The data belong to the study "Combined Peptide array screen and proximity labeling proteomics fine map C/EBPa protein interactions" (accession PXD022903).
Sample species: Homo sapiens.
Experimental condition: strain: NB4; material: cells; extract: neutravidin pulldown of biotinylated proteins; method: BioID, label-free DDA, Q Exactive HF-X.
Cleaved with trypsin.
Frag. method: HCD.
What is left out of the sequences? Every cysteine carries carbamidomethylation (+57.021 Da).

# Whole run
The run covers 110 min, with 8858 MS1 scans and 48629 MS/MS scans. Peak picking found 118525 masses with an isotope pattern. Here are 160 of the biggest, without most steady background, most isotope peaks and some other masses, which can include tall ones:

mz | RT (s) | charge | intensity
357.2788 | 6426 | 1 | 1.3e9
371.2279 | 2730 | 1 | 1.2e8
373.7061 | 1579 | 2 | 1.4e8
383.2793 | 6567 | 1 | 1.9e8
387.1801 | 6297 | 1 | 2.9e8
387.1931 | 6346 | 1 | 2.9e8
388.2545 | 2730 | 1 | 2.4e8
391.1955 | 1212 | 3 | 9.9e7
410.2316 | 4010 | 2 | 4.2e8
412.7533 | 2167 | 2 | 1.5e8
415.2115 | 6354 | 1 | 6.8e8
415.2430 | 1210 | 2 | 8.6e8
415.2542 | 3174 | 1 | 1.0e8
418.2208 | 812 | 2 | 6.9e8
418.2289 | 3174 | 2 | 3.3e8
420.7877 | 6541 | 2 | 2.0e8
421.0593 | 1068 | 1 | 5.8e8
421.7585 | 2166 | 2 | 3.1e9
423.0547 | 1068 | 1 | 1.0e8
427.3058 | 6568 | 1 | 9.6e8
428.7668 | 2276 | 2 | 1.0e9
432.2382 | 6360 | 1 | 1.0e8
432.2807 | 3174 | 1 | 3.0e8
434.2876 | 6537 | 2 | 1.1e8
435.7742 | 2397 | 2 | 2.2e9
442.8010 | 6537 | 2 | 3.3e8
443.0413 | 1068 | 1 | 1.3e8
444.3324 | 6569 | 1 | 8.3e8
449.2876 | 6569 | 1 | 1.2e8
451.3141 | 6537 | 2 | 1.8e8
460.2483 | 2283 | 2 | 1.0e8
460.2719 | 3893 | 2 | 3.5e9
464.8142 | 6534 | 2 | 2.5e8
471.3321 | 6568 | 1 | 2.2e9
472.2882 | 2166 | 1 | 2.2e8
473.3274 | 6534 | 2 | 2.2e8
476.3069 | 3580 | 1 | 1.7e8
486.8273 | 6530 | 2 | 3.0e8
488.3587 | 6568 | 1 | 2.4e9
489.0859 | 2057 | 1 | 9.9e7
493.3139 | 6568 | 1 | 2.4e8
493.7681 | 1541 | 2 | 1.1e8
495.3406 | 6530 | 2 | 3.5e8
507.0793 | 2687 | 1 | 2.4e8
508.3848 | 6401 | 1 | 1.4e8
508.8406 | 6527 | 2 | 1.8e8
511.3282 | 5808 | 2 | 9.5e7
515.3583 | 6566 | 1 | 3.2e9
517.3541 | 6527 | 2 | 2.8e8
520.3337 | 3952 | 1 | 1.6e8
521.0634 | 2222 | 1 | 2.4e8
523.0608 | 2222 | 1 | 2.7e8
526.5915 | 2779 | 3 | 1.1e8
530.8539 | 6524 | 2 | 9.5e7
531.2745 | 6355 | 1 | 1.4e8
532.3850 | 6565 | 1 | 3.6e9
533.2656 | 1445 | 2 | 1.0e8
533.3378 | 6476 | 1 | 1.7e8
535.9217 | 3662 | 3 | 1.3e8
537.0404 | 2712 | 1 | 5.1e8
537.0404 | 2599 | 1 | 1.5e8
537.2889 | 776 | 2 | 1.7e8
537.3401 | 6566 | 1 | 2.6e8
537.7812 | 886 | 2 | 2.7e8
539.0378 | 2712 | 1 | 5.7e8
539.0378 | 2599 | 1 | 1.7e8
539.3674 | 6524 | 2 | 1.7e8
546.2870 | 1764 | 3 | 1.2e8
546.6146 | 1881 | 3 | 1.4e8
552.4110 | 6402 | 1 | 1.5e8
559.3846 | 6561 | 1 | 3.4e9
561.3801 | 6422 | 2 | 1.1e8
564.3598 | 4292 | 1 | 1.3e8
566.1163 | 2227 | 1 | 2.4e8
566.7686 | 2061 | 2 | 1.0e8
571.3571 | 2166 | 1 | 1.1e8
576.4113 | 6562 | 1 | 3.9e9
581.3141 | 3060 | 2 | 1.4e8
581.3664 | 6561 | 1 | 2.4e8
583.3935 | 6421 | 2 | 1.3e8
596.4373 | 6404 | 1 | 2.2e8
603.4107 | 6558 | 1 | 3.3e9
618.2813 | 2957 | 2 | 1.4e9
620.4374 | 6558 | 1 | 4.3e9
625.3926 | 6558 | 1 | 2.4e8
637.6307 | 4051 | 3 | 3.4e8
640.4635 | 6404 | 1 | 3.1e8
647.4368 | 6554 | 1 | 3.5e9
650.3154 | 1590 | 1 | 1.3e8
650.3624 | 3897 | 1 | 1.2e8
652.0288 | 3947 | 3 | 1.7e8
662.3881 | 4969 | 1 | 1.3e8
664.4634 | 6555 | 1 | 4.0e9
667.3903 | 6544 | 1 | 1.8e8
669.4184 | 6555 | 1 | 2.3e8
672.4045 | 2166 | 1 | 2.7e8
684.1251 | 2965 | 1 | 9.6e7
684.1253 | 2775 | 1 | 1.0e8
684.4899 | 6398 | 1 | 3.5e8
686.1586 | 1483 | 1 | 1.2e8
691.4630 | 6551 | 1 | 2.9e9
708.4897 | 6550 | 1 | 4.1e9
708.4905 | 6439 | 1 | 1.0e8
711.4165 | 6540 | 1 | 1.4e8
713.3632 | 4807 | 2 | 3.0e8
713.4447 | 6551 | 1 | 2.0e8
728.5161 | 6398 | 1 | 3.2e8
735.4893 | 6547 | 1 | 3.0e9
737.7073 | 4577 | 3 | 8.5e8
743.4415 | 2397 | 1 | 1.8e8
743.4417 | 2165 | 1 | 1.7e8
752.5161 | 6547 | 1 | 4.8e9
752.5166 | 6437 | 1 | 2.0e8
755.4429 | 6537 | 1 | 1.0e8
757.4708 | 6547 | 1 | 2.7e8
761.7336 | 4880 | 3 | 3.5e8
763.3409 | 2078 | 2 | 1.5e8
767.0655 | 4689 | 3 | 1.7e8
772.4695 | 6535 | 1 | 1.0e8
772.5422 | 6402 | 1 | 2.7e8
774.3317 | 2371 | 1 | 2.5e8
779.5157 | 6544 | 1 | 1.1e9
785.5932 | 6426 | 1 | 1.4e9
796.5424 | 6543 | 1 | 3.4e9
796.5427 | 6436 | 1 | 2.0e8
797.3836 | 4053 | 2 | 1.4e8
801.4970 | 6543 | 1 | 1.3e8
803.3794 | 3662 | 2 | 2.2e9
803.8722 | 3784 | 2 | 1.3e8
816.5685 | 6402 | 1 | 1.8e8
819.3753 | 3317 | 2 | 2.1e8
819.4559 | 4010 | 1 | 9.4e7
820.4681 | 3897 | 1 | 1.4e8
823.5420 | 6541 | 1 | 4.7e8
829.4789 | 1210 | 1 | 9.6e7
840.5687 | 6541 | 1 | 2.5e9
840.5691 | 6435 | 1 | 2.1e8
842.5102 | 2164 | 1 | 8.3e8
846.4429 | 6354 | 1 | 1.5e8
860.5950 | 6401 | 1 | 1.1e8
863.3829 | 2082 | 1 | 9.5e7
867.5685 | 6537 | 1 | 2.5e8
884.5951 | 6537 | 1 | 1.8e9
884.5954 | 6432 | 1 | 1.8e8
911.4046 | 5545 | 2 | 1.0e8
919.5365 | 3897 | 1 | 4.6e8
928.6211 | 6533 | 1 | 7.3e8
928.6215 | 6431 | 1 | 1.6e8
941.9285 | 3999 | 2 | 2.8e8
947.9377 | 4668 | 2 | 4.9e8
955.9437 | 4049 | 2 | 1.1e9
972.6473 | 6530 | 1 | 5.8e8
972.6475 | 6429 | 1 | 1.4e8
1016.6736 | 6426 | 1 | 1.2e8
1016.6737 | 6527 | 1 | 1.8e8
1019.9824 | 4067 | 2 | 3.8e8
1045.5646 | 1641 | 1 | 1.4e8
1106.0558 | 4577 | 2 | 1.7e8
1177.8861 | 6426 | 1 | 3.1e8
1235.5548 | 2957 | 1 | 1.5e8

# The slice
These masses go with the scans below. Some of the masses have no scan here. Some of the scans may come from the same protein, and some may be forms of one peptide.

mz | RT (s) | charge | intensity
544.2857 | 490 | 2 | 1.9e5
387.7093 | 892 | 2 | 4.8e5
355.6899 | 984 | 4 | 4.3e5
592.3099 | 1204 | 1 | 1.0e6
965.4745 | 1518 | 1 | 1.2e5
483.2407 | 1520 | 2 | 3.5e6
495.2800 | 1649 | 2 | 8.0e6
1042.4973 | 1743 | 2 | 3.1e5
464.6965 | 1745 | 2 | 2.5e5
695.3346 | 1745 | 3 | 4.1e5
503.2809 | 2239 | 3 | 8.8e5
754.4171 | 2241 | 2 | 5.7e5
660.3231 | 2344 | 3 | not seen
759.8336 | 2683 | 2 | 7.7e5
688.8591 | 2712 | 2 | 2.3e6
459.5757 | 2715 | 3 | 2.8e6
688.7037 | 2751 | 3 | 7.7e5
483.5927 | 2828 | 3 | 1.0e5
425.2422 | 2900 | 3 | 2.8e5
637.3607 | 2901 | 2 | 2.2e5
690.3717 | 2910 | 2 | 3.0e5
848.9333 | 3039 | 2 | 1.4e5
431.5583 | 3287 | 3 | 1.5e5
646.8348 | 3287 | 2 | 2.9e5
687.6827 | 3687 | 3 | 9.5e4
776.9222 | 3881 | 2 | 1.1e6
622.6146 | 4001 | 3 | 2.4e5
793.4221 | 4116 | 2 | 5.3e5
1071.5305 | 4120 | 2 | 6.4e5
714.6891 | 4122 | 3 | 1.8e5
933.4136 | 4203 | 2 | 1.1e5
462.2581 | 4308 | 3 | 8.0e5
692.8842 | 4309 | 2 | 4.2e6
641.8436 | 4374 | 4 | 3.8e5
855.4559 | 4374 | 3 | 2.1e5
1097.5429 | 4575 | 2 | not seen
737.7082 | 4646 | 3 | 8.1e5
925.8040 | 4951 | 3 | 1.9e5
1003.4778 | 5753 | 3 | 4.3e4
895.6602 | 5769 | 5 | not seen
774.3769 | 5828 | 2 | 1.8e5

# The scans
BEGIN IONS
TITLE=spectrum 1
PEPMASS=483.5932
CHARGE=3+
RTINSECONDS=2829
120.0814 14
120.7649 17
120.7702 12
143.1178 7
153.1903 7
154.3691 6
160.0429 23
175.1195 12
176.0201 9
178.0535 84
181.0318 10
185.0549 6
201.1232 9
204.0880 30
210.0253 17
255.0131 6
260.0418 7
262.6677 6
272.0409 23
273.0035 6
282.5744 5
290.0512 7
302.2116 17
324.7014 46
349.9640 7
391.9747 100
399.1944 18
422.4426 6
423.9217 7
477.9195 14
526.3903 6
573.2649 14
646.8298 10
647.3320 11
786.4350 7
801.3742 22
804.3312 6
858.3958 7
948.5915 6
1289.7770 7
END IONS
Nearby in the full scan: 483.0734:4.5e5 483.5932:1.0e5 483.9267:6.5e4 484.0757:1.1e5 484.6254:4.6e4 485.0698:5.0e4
Potential peptides:
1. RASEELDGLFRR (90%)
Fragment assignments: 120.0814 imm(F); 175.1195 y1; 324.7014 y5^2; 477.9195 prec-NH3^3; 573.2649 b5; 646.8298 y11^2; 647.3320 y11^2 isotope; 801.3742 b7; 858.3958 b8

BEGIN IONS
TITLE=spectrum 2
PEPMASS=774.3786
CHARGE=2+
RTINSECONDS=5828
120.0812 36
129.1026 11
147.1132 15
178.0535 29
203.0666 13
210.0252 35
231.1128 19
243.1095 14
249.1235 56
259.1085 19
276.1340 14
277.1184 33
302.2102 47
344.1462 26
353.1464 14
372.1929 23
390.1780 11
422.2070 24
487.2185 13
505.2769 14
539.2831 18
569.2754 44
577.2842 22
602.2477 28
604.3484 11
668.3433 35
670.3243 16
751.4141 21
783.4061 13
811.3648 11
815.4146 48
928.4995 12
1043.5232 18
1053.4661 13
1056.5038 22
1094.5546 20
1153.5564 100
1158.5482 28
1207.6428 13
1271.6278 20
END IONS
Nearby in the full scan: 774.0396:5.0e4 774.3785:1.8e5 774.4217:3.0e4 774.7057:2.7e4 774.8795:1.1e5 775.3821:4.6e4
Potential peptides:
1. EFLDDLFVFM[Oxidation]QK (99%)
Fragment assignments: 120.0812 imm(F); 129.1026 y1-H2O; 147.1132 y1; 249.1235 a2; 259.1085 b2-H2O; 277.1184 b2; 344.1462 int LDD; 372.1929 b3-H2O; 422.2070 y3; 487.2185 b4-H2O; 505.2769 y4-CH4SO; 569.2754 y4; 602.2477 b5-H2O; 604.3484 y5-CH4SO; 668.3433 y5; 751.4141 y6-CH4SO; 815.4146 y6; 928.4995 y7; 1043.5232 y8; 1094.5546 y9-CH4SO; 1158.5482 y9; 1207.6428 y10-CH4SO; 1271.6278 y10

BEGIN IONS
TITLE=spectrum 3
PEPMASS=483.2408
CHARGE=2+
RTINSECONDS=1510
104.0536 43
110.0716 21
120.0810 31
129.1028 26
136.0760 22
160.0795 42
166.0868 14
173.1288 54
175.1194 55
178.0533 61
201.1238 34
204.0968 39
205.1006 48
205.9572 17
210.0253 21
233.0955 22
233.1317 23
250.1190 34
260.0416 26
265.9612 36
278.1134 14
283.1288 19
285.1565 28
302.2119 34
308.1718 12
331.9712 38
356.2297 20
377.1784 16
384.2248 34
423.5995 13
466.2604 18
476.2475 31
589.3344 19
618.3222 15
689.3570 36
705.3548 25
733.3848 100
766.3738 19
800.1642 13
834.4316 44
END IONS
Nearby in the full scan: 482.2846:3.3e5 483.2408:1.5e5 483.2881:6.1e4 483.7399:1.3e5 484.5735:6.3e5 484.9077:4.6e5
Potential peptides:
1. MTGSLVSDR (99%)
Fragment assignments: 104.0536 imm(M); 175.1194 y1; 205.1006 a2; 233.0955 b2; 377.1784 y3; 476.2475 y4; 589.3344 y5; 733.3848 y7; 834.4316 y8

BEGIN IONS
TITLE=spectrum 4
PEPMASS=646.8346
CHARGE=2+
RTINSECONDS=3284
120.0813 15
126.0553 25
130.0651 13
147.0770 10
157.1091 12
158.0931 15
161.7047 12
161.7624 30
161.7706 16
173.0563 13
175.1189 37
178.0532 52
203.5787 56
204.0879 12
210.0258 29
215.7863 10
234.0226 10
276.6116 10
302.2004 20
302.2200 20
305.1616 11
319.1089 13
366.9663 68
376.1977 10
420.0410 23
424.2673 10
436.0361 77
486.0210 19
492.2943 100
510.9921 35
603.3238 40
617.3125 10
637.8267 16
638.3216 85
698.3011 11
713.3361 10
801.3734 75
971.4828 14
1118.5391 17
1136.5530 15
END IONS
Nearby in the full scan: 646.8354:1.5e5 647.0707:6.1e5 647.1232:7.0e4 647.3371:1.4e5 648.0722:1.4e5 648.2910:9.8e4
Potential peptides:
1. RASEELDGLFR (90%)
Fragment assignments: 120.0813 imm(F); 157.1091 y1-H2O; 158.0931 y1-NH3; 175.1189 y1; 305.1616 y2-NH3; 492.2943 y4; 637.8267 prec-H2O^2; 638.3216 prec-NH3^2; 801.3734 b7; 971.4828 b9; 1118.5391 b10; 1136.5530 y10

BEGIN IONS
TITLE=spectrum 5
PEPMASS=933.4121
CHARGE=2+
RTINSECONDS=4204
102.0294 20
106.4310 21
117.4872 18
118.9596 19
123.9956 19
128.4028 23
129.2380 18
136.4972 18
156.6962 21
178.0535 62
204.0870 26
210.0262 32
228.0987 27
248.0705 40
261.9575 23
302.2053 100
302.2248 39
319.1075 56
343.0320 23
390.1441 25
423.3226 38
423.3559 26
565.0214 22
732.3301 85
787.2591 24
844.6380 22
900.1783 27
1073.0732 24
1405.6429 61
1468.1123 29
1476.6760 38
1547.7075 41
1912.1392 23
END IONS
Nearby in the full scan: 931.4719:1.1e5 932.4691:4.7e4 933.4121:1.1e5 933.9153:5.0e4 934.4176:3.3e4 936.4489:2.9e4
Potential peptides:
1. SCAAAGTECLISGWGN[Ammonia-loss]TK (35%)
2. anything else (65%)
Fragment assignments: 248.0705 b2; 319.1075 b3; 390.1441 b4; 732.3301 y7; 1405.6429 y13; 1476.6760 y14; 1547.7075 y15

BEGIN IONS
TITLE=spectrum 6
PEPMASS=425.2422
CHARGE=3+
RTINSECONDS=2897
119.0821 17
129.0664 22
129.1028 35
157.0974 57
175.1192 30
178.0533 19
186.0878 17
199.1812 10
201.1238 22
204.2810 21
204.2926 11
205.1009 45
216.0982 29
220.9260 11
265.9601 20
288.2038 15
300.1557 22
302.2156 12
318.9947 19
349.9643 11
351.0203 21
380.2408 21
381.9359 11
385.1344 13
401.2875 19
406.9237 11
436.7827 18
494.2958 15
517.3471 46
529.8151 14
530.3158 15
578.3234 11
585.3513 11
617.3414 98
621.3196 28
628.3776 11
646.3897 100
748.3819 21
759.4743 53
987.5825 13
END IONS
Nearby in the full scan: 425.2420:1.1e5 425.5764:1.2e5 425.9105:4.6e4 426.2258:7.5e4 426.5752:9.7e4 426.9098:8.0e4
Potential peptides:
1. TNADIIETLRK (99%)
Fragment assignments: 129.1028 y1-H2O; 216.0982 b2; 300.1557 int ADI; 380.2408 y6^2; 385.1344 b4-NH3; 436.7827 y7^2; 494.2958 y8^2; 517.3471 y4; 529.8151 y9^2; 530.3158 y9^2 isotope; 578.3234 y10-NH3^2; 628.3776 y5-H2O; 646.3897 y5; 759.4743 y6; 987.5825 y8

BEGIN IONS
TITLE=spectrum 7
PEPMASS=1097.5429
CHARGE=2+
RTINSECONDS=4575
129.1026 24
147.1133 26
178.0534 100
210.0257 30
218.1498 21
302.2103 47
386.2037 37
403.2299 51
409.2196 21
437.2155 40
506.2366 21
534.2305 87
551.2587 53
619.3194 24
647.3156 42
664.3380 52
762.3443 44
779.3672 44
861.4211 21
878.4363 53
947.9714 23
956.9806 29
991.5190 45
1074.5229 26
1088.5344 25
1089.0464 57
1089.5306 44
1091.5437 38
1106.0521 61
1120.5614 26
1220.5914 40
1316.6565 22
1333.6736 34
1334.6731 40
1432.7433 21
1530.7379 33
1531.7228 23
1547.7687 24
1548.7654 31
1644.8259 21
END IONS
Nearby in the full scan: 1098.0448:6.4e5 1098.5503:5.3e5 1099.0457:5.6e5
Potential peptides:
1. LGEHNIDVLEGN[Ammonia-loss]EQFINAAK (40%)
2. LGEHNIDVLEGNEQ[Ammonia-loss]FINAAK (20%)
3. anything else (40%)
The site of the modification is ambiguous.
Fragment assignments (best match): 129.1026 y1-H2O; 147.1133 y1; 218.1498 y2; 386.2037 y4-NH3; 403.2299 y4; 409.2196 a4; 437.2155 b4; 534.2305 b5-NH3; 551.2587 b5; 647.3156 b6-NH3; 664.3380 b6; 762.3443 b7-NH3; 779.3672 b7; 861.4211 b8-NH3; 878.4363 b8; 947.9714 y17^2; 991.5190 b9; 1074.5229 y10; 1088.5344 prec-H2O^2; 1089.0464 prec-NH3^2; 1120.5614 b10; 1316.6565 y12; 1530.7379 y14; 1531.7228 b14

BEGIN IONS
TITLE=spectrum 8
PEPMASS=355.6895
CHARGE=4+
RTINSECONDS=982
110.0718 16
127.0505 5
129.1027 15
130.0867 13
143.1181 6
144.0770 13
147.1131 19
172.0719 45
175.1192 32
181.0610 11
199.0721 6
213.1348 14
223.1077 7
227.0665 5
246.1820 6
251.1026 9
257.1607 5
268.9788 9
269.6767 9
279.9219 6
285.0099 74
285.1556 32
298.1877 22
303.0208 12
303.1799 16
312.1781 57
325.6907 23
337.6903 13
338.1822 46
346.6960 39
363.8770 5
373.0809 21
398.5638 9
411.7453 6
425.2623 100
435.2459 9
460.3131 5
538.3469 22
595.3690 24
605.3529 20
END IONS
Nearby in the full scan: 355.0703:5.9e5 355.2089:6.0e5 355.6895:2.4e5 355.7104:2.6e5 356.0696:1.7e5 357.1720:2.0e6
Potential peptides:
1. LNGQQAALASQYR (90%)
Fragment assignments: 175.1192 y1; 257.1607 a3; 285.1556 b3; 338.1822 y2

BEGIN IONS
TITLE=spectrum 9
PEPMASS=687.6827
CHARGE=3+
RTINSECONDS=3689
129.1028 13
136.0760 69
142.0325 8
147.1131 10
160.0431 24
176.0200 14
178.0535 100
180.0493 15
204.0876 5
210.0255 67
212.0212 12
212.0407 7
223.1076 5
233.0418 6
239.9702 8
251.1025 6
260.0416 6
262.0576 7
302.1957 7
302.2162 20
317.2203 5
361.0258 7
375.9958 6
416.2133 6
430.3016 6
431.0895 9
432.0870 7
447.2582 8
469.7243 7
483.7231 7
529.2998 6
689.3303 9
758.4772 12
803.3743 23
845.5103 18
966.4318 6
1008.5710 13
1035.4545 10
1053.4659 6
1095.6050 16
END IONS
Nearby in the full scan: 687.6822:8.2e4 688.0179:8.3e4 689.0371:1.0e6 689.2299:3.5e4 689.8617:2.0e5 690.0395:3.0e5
Potential peptides:
1. KGTEICNYSYSNTILAVK (99%)
Fragment assignments: 129.1028 y1-H2O; 136.0760 imm(Y); 147.1131 y1; 317.2203 y3; 416.2133 b4; 430.3016 y4; 483.7231 b8^2; 529.2998 b5; 689.3303 b6; 758.4772 y7; 803.3743 b7; 845.5103 y8; 966.4318 b8; 1008.5710 y9; 1035.4545 b9-H2O; 1053.4659 b9; 1095.6050 y10

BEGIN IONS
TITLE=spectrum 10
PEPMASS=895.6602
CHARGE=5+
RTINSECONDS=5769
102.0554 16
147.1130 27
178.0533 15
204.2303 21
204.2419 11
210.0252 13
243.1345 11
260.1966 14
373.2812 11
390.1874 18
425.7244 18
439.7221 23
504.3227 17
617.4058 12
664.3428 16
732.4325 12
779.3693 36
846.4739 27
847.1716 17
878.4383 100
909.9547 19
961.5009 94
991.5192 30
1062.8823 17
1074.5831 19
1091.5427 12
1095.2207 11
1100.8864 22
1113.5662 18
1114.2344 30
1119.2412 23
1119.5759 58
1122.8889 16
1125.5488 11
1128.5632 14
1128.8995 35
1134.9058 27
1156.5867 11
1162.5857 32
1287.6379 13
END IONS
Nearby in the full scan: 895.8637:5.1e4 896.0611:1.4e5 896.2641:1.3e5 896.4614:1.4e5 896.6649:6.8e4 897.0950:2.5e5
Potential peptides: unknown

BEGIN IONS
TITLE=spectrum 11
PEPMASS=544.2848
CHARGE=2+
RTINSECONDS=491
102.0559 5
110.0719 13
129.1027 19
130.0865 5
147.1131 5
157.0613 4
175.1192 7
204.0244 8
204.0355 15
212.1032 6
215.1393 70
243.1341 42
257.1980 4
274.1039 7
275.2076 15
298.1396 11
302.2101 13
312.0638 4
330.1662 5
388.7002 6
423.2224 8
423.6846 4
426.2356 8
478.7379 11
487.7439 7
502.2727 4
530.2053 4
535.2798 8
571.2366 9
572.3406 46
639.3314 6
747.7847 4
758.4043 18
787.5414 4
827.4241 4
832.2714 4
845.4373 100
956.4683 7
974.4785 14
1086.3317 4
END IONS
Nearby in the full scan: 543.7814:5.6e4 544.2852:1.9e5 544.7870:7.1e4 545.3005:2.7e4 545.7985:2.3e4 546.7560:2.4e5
Potential peptides:
1. LESGEPAEKK (99%)
Fragment assignments: 102.0559 imm(E); 129.1027 y1-H2O; 130.0865 y1-NH3; 147.1131 y1; 215.1393 a2; 243.1341 b2; 257.1980 y2-H2O; 274.1039 int ESG; 275.2076 y2; 298.1396 int EPA; 330.1662 b3; 423.2224 y8^2; 426.2356 int PAEK; 478.7379 y9-H2O^2; 487.7439 y9^2; 535.2798 prec-H2O^2; 572.3406 y5; 758.4043 y7; 827.4241 y8-H2O; 845.4373 y8; 956.4683 y9-H2O; 974.4785 y9

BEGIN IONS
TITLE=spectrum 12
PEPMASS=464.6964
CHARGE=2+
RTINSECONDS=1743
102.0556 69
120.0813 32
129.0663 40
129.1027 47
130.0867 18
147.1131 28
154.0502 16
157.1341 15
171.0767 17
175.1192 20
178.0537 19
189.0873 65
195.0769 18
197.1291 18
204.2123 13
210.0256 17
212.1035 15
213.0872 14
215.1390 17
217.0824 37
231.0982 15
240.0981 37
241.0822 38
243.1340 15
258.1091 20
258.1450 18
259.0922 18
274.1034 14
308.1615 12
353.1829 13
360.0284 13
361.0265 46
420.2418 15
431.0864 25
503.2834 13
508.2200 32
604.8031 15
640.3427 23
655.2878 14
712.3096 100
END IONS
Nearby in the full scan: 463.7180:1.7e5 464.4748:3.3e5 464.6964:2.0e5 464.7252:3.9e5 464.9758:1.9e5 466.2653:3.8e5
Potential peptides:
1. SEGFSMDR (98%)
Fragment assignments: 102.0556 imm(E); 120.0813 imm(F); 175.1192 y1; 189.0873 a2; 217.0824 b2; 274.1034 b3; 508.2200 y4; 655.2878 y5; 712.3096 y6

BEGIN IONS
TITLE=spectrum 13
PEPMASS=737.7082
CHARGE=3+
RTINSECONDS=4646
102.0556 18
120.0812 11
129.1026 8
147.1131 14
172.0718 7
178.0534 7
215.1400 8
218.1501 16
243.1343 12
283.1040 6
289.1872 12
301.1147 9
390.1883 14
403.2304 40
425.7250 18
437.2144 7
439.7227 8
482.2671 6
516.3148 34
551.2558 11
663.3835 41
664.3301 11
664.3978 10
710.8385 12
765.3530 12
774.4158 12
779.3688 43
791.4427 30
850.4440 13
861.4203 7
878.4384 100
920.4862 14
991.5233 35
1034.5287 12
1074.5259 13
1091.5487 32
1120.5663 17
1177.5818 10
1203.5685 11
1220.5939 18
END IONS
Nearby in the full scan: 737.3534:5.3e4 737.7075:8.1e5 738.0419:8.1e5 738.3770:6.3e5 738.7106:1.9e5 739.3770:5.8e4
Potential peptides:
1. LGEHNIDVLEGNEQFINAAK (99%)
Fragment assignments: 102.0556 imm(E); 120.0812 imm(F); 129.1026 y1-H2O; 147.1131 y1; 172.0718 int GN; 215.1400 int LE-CO; 218.1501 y2; 243.1343 int LE; 283.1040 int EGN-H2O; 289.1872 y3; 301.1147 int EGN; 390.1883 b7^2; 403.2304 y4; 437.2144 b4; 439.7227 b8^2; 516.3148 y5; 551.2558 b5; 663.3835 y6; 710.8385 b13^2; 774.4158 y7-NH3; 779.3688 b7; 791.4427 y7; 850.4440 a8; 878.4384 b8; 920.4862 y8; 991.5233 b9; 1034.5287 y9; 1074.5259 y10-NH3; 1091.5487 y10; 1120.5663 b10; 1177.5818 b11; 1203.5685 y11-NH3; 1220.5939 y11

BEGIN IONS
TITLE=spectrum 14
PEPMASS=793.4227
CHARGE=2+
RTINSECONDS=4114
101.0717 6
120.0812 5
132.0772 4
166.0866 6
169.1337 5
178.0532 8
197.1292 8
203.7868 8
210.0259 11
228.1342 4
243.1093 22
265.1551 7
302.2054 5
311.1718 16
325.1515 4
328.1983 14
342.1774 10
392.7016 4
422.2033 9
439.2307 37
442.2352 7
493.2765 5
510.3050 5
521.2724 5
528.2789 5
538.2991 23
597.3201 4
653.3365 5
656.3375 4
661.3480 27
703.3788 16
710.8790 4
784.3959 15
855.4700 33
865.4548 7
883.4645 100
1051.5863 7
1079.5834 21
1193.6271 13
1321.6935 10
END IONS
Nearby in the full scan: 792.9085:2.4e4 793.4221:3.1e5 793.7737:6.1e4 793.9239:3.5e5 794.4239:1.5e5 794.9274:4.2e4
Potential peptides:
1. ERLEQQVPVNQVF (99%)
Fragment assignments: 101.0717 imm(Q); 120.0812 imm(F); 166.0866 y1; 169.1337 int VP-CO; 197.1292 int VP; 228.1342 int QV; 243.1093 int NQ; 265.1551 y2; 311.1718 int PVN; 342.1774 int VNQ; 392.7016 b6^2; 439.2307 int PVNQ; 442.2352 b7^2; 528.2789 b4; 538.2991 int PVNQV; 597.3201 b10^2; 656.3375 b5; 661.3480 b11^2; 703.3788 y6; 710.8790 b12^2; 784.3959 b6; 855.4700 a7; 865.4548 b7-H2O; 883.4645 b7; 1051.5863 a9; 1079.5834 b9; 1193.6271 b10; 1321.6935 b11

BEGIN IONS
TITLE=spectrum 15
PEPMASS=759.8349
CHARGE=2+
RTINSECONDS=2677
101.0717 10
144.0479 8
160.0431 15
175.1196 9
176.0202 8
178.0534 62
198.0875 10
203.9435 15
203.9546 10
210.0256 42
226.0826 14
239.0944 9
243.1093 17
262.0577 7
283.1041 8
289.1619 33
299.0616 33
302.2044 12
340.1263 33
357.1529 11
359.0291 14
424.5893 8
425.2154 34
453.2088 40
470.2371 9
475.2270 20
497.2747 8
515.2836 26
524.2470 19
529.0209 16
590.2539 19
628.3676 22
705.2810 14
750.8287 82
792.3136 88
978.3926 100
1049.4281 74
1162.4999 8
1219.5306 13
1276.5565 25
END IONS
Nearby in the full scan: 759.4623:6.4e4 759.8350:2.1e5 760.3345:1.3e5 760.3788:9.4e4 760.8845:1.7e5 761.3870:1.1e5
Potential peptides:
1. QNGGLAWSDDADGGR (99%)
Fragment assignments: 101.0717 a1; 175.1196 y1; 226.0826 b2-NH3; 243.1093 b2; 283.1041 b3-NH3; 289.1619 y3; 340.1263 b4-NH3; 357.1529 b4; 453.2088 b5-NH3; 470.2371 b5; 475.2270 y5; 524.2470 b6-NH3; 590.2539 y6; 705.2810 y7; 750.8287 prec-H2O^2; 792.3136 y8; 978.3926 y9; 1049.4281 y10; 1219.5306 y12; 1276.5565 y13

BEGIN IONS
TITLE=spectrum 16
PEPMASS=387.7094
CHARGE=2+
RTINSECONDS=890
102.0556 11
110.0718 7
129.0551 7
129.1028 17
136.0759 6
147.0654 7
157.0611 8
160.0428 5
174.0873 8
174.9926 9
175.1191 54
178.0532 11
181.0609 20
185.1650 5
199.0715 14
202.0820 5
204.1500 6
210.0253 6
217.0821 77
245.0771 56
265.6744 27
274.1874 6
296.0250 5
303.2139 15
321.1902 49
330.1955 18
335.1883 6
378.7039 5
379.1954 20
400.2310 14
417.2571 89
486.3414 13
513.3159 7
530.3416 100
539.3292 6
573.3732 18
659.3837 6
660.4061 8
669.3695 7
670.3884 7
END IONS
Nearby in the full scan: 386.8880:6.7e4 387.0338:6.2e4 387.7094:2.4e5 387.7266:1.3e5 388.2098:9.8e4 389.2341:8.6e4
Potential peptides:
1. EDLRGGK (60%)
2. anything else (40%)
Fragment assignments: 102.0556 a1; 129.1028 y1-H2O; 217.0821 a2; 245.0771 b2; 265.6744 y5^2; 378.7039 prec-H2O^2; 379.1954 prec-NH3^2; 400.2310 y4-NH3; 417.2571 y4; 513.3159 y5-NH3; 530.3416 y5

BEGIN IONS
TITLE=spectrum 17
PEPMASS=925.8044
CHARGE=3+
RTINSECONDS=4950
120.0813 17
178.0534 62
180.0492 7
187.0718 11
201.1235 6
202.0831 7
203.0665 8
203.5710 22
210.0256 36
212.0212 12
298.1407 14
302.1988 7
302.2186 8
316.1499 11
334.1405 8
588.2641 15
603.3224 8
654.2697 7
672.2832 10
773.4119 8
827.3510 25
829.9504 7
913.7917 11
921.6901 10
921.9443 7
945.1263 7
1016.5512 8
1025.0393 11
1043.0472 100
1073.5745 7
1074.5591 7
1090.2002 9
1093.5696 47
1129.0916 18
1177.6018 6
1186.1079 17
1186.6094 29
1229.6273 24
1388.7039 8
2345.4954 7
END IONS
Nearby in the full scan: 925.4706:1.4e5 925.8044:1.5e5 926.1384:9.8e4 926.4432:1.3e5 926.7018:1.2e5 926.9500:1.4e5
Potential peptides: no peptide assigned

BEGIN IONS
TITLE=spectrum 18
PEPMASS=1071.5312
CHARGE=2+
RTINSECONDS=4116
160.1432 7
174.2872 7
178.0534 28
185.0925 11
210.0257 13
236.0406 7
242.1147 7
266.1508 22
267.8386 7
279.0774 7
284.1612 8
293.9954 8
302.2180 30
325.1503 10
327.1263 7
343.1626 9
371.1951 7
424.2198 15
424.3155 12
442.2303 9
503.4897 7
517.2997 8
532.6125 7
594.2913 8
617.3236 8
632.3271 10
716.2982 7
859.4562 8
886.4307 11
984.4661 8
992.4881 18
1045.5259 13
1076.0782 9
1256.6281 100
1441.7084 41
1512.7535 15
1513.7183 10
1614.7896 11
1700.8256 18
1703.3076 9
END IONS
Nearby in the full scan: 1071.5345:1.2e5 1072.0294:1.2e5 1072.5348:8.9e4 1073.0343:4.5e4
Potential peptides:
1. ASPSVSTAGQPNWNLDEQLK (99%)
Fragment assignments: 185.0925 int SP; 266.1508 int PSV-H2O; 284.1612 int PSV; 325.1503 b4-H2O; 343.1626 b4; 371.1951 int EQL; 424.2198 b5-H2O; 442.2303 b5; 517.2997 y4; 632.3271 y5; 859.4562 y7; 886.4307 b10; 992.4881 y18^2; 1045.5259 y8; 1256.6281 y10; 1441.7084 y12; 1512.7535 y13; 1700.8256 y15

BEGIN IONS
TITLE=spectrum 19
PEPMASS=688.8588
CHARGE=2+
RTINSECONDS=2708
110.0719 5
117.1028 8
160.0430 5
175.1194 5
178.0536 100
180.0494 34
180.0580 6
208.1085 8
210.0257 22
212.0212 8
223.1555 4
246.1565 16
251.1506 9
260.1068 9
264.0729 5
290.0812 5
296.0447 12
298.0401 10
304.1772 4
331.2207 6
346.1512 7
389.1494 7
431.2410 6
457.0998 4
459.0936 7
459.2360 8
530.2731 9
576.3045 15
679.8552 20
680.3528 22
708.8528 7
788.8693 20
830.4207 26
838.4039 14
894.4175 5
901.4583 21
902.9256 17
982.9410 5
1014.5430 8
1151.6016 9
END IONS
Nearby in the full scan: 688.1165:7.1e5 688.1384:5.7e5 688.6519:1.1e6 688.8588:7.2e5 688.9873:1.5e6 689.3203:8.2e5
Potential peptides:
1. QPHLAPLQMDAR (99%)
Fragment assignments: 110.0719 imm(H); 175.1194 y1; 208.1085 b2-H2O; 246.1565 y2; 346.1512 b3-NH3; 459.2360 b4-NH3; 530.2731 b5-NH3; 576.3045 y10^2; 679.8552 prec-H2O^2; 680.3528 prec-NH3^2; 830.4207 y7; 901.4583 y8; 1014.5430 y9; 1151.6016 y10

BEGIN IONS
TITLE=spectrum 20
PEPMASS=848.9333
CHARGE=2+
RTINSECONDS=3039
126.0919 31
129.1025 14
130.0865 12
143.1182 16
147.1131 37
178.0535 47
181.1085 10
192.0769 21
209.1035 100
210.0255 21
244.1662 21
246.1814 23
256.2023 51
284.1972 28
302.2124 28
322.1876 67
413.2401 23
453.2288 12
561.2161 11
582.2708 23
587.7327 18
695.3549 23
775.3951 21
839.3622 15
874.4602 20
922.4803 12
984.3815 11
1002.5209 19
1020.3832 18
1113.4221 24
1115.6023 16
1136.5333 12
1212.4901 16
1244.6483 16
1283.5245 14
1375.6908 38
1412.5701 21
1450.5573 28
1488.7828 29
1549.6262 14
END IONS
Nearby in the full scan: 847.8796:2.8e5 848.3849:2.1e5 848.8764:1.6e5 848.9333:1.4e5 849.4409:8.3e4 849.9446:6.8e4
Potential peptides:
1. AHLMEIQVNGGTVAEK (90%)
Fragment assignments: 129.1025 y1-H2O; 130.0865 y1-NH3; 147.1131 y1; 181.1085 a2; 209.1035 b2; 322.1876 b3; 453.2288 b4; 582.2708 b5; 695.3549 b6; 775.3951 y8; 874.4602 y9; 922.4803 b8; 1002.5209 y10; 1115.6023 y11; 1244.6483 y12; 1375.6908 y13; 1488.7828 y14

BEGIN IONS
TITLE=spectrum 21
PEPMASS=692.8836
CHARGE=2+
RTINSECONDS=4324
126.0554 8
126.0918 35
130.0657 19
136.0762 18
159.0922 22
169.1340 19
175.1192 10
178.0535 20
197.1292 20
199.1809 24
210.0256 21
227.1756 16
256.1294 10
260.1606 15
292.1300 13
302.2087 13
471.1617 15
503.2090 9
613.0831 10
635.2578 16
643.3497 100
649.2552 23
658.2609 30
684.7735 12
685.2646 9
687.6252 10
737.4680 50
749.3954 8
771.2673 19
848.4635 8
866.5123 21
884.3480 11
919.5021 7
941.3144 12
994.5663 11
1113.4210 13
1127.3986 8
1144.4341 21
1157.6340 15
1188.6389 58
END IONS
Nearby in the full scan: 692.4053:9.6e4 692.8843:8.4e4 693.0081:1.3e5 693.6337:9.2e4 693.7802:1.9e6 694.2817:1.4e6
Potential peptides:
1. VPPTAAVAQVFER (99%)
Fragment assignments: 169.1340 a2; 175.1192 y1; 197.1292 b2; 643.3497 y12^2; 749.3954 y6; 848.4635 y7; 919.5021 y8; 1188.6389 y11

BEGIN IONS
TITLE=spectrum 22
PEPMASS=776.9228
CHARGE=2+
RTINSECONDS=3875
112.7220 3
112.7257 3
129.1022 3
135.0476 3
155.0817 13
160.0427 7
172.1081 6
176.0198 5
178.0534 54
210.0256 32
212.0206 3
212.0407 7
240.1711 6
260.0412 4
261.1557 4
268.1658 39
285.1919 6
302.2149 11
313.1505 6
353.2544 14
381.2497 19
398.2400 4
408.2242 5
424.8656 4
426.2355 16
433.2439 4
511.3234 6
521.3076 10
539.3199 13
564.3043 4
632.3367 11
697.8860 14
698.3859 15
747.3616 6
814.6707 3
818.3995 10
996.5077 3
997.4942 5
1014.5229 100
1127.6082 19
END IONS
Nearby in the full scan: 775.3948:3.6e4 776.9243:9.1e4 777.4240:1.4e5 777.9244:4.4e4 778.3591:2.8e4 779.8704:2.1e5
Potential peptides:
1. ASPGLLPVAN[Deamidated]GNSLNK (98%)
Fragment assignments: 129.1022 y1-H2O; 155.0817 int PG; 261.1557 y2; 268.1658 int PGL; 313.1505 b4; 381.2497 int PGLL; 398.2400 a5; 408.2242 b5-H2O; 426.2355 b5; 511.3234 a6; 521.3076 b6-H2O; 539.3199 b6; 564.3043 y11^2; 632.3367 y6; 697.8860 y14^2; 698.3859 y14^2 isotope; 747.3616 y7; 818.3995 y8; 996.5077 y10-H2O; 997.4942 y10-NH3; 1014.5229 y10; 1127.6082 y11

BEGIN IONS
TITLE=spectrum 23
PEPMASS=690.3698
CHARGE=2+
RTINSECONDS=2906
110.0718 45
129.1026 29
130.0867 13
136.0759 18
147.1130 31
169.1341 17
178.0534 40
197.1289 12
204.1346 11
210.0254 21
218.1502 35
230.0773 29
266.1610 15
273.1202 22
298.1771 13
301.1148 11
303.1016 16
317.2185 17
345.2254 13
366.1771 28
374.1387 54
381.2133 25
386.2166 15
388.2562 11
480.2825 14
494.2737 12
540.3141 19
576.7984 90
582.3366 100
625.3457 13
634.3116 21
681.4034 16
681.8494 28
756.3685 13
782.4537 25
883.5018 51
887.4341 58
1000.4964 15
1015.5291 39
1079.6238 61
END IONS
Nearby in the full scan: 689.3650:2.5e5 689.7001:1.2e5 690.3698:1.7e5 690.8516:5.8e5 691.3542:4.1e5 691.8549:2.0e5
Potential peptides:
1. GDGAPVTTVPVPNR (99%)
Fragment assignments: 230.0773 b3; 273.1202 a4; 298.1771 int PVT; 301.1148 b4; 386.2166 y3; 540.3141 y10^2; 582.3366 y5; 681.4034 y6; 681.8494 prec-NH3^2; 782.4537 y7; 883.5018 y8; 1079.6238 y10

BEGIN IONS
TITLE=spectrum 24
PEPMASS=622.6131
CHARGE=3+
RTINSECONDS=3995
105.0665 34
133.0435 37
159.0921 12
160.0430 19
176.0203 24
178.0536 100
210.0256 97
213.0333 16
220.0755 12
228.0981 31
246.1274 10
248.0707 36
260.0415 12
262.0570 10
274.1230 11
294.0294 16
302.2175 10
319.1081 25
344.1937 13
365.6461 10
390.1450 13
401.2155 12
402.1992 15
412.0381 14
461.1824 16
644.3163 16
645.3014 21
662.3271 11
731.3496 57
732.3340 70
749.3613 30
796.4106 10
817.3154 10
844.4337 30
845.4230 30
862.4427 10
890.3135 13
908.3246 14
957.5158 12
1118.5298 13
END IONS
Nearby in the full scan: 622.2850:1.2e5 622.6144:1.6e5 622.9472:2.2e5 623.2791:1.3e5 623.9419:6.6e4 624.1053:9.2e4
Potential peptides: unidentified

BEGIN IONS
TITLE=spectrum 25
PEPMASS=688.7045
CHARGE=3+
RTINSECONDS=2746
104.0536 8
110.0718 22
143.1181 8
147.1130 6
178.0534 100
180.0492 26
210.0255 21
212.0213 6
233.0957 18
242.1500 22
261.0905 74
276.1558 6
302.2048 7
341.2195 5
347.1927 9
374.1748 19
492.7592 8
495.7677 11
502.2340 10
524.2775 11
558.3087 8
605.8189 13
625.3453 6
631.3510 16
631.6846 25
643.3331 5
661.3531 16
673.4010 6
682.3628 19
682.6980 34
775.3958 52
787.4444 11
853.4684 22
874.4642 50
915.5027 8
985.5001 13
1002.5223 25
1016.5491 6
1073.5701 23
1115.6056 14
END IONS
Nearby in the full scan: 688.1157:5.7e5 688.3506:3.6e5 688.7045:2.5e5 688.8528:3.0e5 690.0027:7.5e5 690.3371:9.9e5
Compared with scan 20, the neutral mass is about 367.24 Da heavier. The peaks in common include scan 20's y1, y8, y9, y10 and y11.
Potential peptides:
1. [Gln->pyro-Glu]-QKKAHLMEIQVNGGTVAEK (90%)
Fragment assignments: 104.0536 imm(M); 110.0718 imm(H); 147.1130 y1; 276.1558 y2; 341.2195 int IQV; 347.1927 y3; 374.1748 int LME; 492.7592 y10-H2O^2; 502.2340 int MEIQ; 558.3087 y11^2; 661.3531 y7; 682.6980 prec-H2O^3; 775.3958 y8; 874.4642 y9; 985.5001 y10-NH3; 1002.5223 y10; 1115.6056 y11

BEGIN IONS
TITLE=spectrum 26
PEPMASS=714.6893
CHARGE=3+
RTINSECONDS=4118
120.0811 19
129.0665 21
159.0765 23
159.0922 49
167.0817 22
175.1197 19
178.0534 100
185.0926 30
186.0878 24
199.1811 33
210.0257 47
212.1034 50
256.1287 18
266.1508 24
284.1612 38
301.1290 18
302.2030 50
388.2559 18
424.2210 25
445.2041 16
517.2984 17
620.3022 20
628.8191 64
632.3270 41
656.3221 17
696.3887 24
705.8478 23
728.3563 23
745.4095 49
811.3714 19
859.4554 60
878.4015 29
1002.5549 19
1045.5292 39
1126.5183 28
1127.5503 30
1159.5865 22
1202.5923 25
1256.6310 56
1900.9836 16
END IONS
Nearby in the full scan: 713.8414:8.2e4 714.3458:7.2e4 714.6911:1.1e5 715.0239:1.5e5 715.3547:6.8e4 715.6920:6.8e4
Same neutral mass as scan 18, in a different charge state and at about the same time. Recurring here: scan 18's y4, y5, y7, y8 and y10.
Potential peptides:
1. ASPSVSTAGQPNWNLDEQLK (99%)
Fragment assignments: 159.0765 b2; 159.0922 imm(W); 256.1287 b3; 266.1508 int PSV-H2O; 284.1612 int PSV; 388.2559 y3; 424.2210 b5-H2O; 517.2984 y4; 620.3022 y10-NH3^2; 628.8191 y10^2; 632.3270 y5; 745.4095 y6; 859.4554 y7; 1045.5292 y8; 1159.5865 y9; 1256.6310 y10

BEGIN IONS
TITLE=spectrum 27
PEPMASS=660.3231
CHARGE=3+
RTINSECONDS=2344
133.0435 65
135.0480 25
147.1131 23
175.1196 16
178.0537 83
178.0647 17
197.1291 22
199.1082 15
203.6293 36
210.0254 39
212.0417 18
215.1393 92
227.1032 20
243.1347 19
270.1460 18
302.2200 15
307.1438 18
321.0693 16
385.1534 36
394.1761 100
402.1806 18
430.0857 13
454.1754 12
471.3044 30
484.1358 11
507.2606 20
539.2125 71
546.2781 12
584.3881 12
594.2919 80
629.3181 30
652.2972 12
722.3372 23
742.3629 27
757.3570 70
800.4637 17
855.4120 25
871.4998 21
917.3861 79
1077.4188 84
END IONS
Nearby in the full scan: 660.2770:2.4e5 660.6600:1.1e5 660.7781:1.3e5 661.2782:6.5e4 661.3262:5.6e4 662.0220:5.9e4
Potential peptides:
1. TPAPEPEPCEASELPAKR (99%)
Fragment assignments: 133.0435 imm(C(cam)); 175.1196 y1; 199.1082 b2; 270.1460 b3; 471.3044 y4; 584.3881 y5; 629.3181 y11^2; 722.3372 b7; 742.3629 y13^2; 800.4637 y7; 855.4120 y15^2; 871.4998 y8
Likely interfering peptide: EICCYSISCK (2+, m/z 660.28): 147.1131 y1; 243.1347 b2; 307.1438 y2; 394.1761 y3; 507.2606 y4; 594.2919 y5; 757.3570 y6; 917.3861 y7; 1077.4188 y8

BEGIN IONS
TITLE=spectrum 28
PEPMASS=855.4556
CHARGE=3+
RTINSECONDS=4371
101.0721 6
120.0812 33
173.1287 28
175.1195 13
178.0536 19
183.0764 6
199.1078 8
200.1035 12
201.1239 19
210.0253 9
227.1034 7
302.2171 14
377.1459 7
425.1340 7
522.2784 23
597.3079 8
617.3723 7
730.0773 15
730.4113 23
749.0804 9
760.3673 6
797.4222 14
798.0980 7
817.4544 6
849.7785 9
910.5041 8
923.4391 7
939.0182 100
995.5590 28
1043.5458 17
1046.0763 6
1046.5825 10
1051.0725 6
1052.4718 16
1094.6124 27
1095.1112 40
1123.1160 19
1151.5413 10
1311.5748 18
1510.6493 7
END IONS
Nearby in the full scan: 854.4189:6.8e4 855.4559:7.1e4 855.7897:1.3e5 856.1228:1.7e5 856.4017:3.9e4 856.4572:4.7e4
Potential peptides:
1. GDFGPTLGLLRPAPEPEAEGSAVKR (90%)
Fragment assignments: 120.0812 imm(F); 175.1195 y1; 199.1078 int PT; 227.1034 int PE; 377.1459 b4; 522.2784 y10^2; 617.3723 y6; 749.0804 y22^3; 797.4222 y15^2; 817.4544 y8; 849.7785 prec-NH3^3; 910.5041 y17^2; 939.0182 y18^2; 995.5590 y19^2; 1043.5458 y10; 1046.0763 y20^2; 1046.5825 y20^2 isotope; 1094.6124 y21^2; 1095.1112 y21^2 isotope; 1123.1160 y22^2

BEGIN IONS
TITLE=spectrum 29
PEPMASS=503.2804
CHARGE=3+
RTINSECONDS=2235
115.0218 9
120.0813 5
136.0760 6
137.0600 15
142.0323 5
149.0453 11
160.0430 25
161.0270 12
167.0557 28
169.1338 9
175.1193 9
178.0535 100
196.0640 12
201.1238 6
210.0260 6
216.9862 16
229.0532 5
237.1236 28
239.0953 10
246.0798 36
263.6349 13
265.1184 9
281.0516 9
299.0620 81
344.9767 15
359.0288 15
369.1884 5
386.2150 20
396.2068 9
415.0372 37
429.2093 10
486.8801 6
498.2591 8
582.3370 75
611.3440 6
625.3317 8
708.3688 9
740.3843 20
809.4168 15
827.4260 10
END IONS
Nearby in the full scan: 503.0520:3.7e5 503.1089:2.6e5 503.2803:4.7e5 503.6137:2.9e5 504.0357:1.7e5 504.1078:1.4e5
Relative to scan 23, this peptide measures about 128.09 Da heavier. Recurring here: that scan's y3 and y5. Moved by the same mass: that scan's b4 to 429.2093 (b5 here).
Potential peptides:
1. KGDGAPVTTVPVPNR (99%)
Fragment assignments: 175.1193 y1; 263.6349 b6^2; 369.1884 y3-NH3; 386.2150 y3; 429.2093 b5; 582.3370 y5; 625.3317 b7; 708.3688 b8-H2O; 809.4168 b9-H2O; 827.4260 b9

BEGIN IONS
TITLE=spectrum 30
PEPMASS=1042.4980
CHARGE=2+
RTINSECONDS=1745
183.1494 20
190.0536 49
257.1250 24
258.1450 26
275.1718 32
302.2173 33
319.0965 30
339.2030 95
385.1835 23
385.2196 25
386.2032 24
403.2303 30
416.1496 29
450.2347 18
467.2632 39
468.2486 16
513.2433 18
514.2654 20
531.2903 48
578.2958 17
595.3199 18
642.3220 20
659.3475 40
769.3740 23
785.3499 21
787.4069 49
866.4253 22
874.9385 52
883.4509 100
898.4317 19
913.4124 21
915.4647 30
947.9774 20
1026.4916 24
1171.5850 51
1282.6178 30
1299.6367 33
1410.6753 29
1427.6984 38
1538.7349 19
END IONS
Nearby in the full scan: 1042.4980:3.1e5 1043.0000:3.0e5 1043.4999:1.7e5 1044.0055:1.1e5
Potential peptides:
1. [Acetyl]-M[Oxidation]EPLQQQQQQQQQQQK (99%)
Fragment assignments: 190.0536 b1; 257.1250 int QQ; 258.1450 y2-NH3; 275.1718 y2; 319.0965 b2; 339.2030 int PLQ; 385.1835 int QQQ; 385.2196 y3-H2O; 386.2032 y3-NH3; 403.2303 y3; 416.1496 b3; 467.2632 int PLQQ; 468.2486 int EPLQ; 513.2433 int QQQQ; 514.2654 y4-NH3; 531.2903 y4; 595.3199 int PLQQQ; 642.3220 y5-NH3; 659.3475 y5; 785.3499 b6; 787.4069 y6; 874.9385 y14-NH3^2; 883.4509 y14^2; 898.4317 y7-NH3; 913.4124 b7; 915.4647 y7; 947.9774 y15^2; 1026.4916 y8-NH3; 1171.5850 y9; 1282.6178 y10-NH3; 1299.6367 y10; 1410.6753 y11-NH3; 1427.6984 y11; 1538.7349 y12-NH3

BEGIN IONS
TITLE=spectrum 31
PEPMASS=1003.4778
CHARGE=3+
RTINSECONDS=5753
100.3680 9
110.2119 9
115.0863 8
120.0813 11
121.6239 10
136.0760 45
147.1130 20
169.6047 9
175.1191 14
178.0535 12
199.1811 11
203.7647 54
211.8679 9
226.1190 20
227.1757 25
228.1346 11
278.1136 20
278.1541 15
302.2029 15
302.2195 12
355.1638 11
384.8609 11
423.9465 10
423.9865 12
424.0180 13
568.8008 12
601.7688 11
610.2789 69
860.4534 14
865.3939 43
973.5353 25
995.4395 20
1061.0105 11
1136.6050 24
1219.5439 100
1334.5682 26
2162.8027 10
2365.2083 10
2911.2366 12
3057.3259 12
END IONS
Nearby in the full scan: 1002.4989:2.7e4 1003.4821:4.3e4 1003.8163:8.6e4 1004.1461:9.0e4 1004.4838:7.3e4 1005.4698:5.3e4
Potential peptides:
1. LLVGAADGYLYM[Oxidation]YNLDPQEGGECALMK via the M+1 peak (85%)
2. anything else (15%)
Fragment assignments: 136.0760 imm(Y); 147.1130 y1; 199.1811 a2; 226.1190 int PQ; 227.1757 b2; 228.1346 int NL; 278.1136 int YN; 278.1541 y2; 355.1638 int PQE; 601.7688 y11-NH3^2; 610.2789 y11^2; 860.4534 b9; 865.3939 y8; 973.5353 b10; 1136.6050 b11; 1219.5439 y11; 1334.5682 y12

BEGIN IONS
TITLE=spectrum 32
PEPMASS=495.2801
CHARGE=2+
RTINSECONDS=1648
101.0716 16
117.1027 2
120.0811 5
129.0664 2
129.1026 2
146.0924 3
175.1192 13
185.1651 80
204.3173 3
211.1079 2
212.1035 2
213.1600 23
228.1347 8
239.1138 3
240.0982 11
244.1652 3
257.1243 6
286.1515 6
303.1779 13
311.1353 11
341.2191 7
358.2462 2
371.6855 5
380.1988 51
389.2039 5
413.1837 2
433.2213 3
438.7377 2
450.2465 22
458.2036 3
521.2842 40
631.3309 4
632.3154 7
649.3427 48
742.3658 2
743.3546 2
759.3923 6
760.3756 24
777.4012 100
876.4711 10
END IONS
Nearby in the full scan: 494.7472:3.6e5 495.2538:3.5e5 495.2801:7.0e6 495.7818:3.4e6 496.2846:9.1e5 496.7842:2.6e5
Potential peptides:
1. LVQQAFQR (99%)
Fragment assignments: 101.0716 imm(Q); 120.0811 imm(F); 175.1192 y1; 185.1651 a2; 213.1600 b2; 228.1347 int VQ; 257.1243 int QQ; 286.1515 y2-NH3; 303.1779 y2; 341.2191 b3; 389.2039 y6^2; 433.2213 y3-NH3; 438.7377 y7^2; 450.2465 y3; 521.2842 y4; 632.3154 y5-NH3; 649.3427 y5; 760.3756 y6-NH3; 777.4012 y6; 876.4711 y7

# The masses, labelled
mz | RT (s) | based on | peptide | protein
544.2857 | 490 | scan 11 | LESGEPAEKK | ARID3B
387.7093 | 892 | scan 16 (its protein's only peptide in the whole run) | EDLRGGK (uncertain) | TESK1, if the peptide is right (rests on one peptide)
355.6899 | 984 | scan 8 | LNGQQAALASQYR | PRRC2C
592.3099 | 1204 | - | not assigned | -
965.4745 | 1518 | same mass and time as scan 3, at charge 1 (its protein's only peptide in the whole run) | MTGSLVSDR | KAT5 (rests on one peptide)
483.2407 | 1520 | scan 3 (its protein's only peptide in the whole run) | MTGSLVSDR | KAT5 (rests on one peptide)
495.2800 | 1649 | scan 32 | LVQQAFQR | ARID3B
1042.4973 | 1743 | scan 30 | [Acetyl]-M[Oxidation]EPLQQQQQQQQQQQK | ARID3B
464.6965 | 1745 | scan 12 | SEGFSMDR | HDGFL2
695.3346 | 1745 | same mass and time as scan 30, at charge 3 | [Acetyl]-M[Oxidation]EPLQQQQQQQQQQQK | ARID3B
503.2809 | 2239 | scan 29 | KGDGAPVTTVPVPNR | ARID3B
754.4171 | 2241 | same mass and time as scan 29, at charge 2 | KGDGAPVTTVPVPNR | ARID3B
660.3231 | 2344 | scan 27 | TPAPEPEPCEASELPAKR | CIZ1
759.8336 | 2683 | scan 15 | QNGGLAWSDDADGGR | ARID3B
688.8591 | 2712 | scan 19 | QPHLAPLQMDAR | ARID3B
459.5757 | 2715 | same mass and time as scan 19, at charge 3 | QPHLAPLQMDAR | ARID3B
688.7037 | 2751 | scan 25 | [Gln->pyro-Glu]-QKKAHLMEIQVNGGTVAEK | RPL3
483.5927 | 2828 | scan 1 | RASEELDGLFRR | MEF2D
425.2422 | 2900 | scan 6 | TNADIIETLRK | MEF2D
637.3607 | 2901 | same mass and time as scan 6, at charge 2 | TNADIIETLRK | MEF2D
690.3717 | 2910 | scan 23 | GDGAPVTTVPVPNR | ARID3B
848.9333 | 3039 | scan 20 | AHLMEIQVNGGTVAEK | RPL3
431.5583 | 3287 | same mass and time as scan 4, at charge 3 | RASEELDGLFR | MEF2D
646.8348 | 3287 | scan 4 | RASEELDGLFR | MEF2D
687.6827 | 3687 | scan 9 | KGTEICNYSYSNTILAVK | WIPI2
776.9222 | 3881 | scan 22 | ASPGLLPVAN[Deamidated]GNSLNK | MEF2D
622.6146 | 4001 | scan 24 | not assigned | -
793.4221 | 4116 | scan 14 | ERLEQQVPVNQVF | RPL3
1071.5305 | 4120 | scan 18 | ASPSVSTAGQPNWNLDEQLK | ARID3B
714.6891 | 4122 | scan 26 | ASPSVSTAGQPNWNLDEQLK | ARID3B
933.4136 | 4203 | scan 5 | SCAAAGTECLISGWGN[Ammonia-loss]TK (only a guess) | Trypsin (P00761) of Sus scrofa, a contaminant, if the peptide is right
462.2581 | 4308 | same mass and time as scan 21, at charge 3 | VPPTAAVAQVFER | ARID3B
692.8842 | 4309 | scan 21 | VPPTAAVAQVFER | ARID3B
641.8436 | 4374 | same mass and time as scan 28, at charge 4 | GDFGPTLGLLRPAPEPEAEGSAVKR | MEF2D
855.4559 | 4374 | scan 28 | GDFGPTLGLLRPAPEPEAEGSAVKR | MEF2D
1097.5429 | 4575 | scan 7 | LGEHNIDVLEGN[Ammonia-loss]EQFINAAK (only a guess) | Trypsin (P00761) of Sus scrofa, a contaminant, if the peptide is right
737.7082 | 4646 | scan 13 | LGEHNIDVLEGNEQFINAAK | Trypsin (P00761) of Sus scrofa, a contaminant
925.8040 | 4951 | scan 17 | not assigned | -
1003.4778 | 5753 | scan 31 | LLVGAADGYLYM[Oxidation]YNLDPQEGGECALMK via the M+1 peak | WIPI2
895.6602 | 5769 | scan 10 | not assigned | -
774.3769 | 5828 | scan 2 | EFLDDLFVFM[Oxidation]QK | ARID3B

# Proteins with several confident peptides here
- Scans 1, 4, 6, 22 and 28: 5 peptides of Myocyte-specific enhancer factor 2D (MEF2D, Q14814). These scans cover residues 80-90, 119-130, 230-245 and 488-512 of its 521 residues.
- Scans 2, 11, 15, 18, 19, 21, 23, 26, 29, 30 and 32: 10 peptides of AT-rich interactive domain-containing protein 3B (ARID3B, Q8IVW6). These scans cover residues 1-28, 72-84, 164-198, 220-231, 388-402, 428-437 and 448-455 of its 561 residues.
- Scans 9 and 31: 2 peptides of WD repeat domain phosphoinositide-interacting protein 2 (WIPI2, Q9Y4P8). These scans cover residues 106-123 and 345-371 of its 454 residues.
- Scans 14, 20 and 25: 3 peptides of Large ribosomal subunit protein uL3 (RPL3, P39023). These scans cover residues 175-193 and 199-211 of its 403 residues.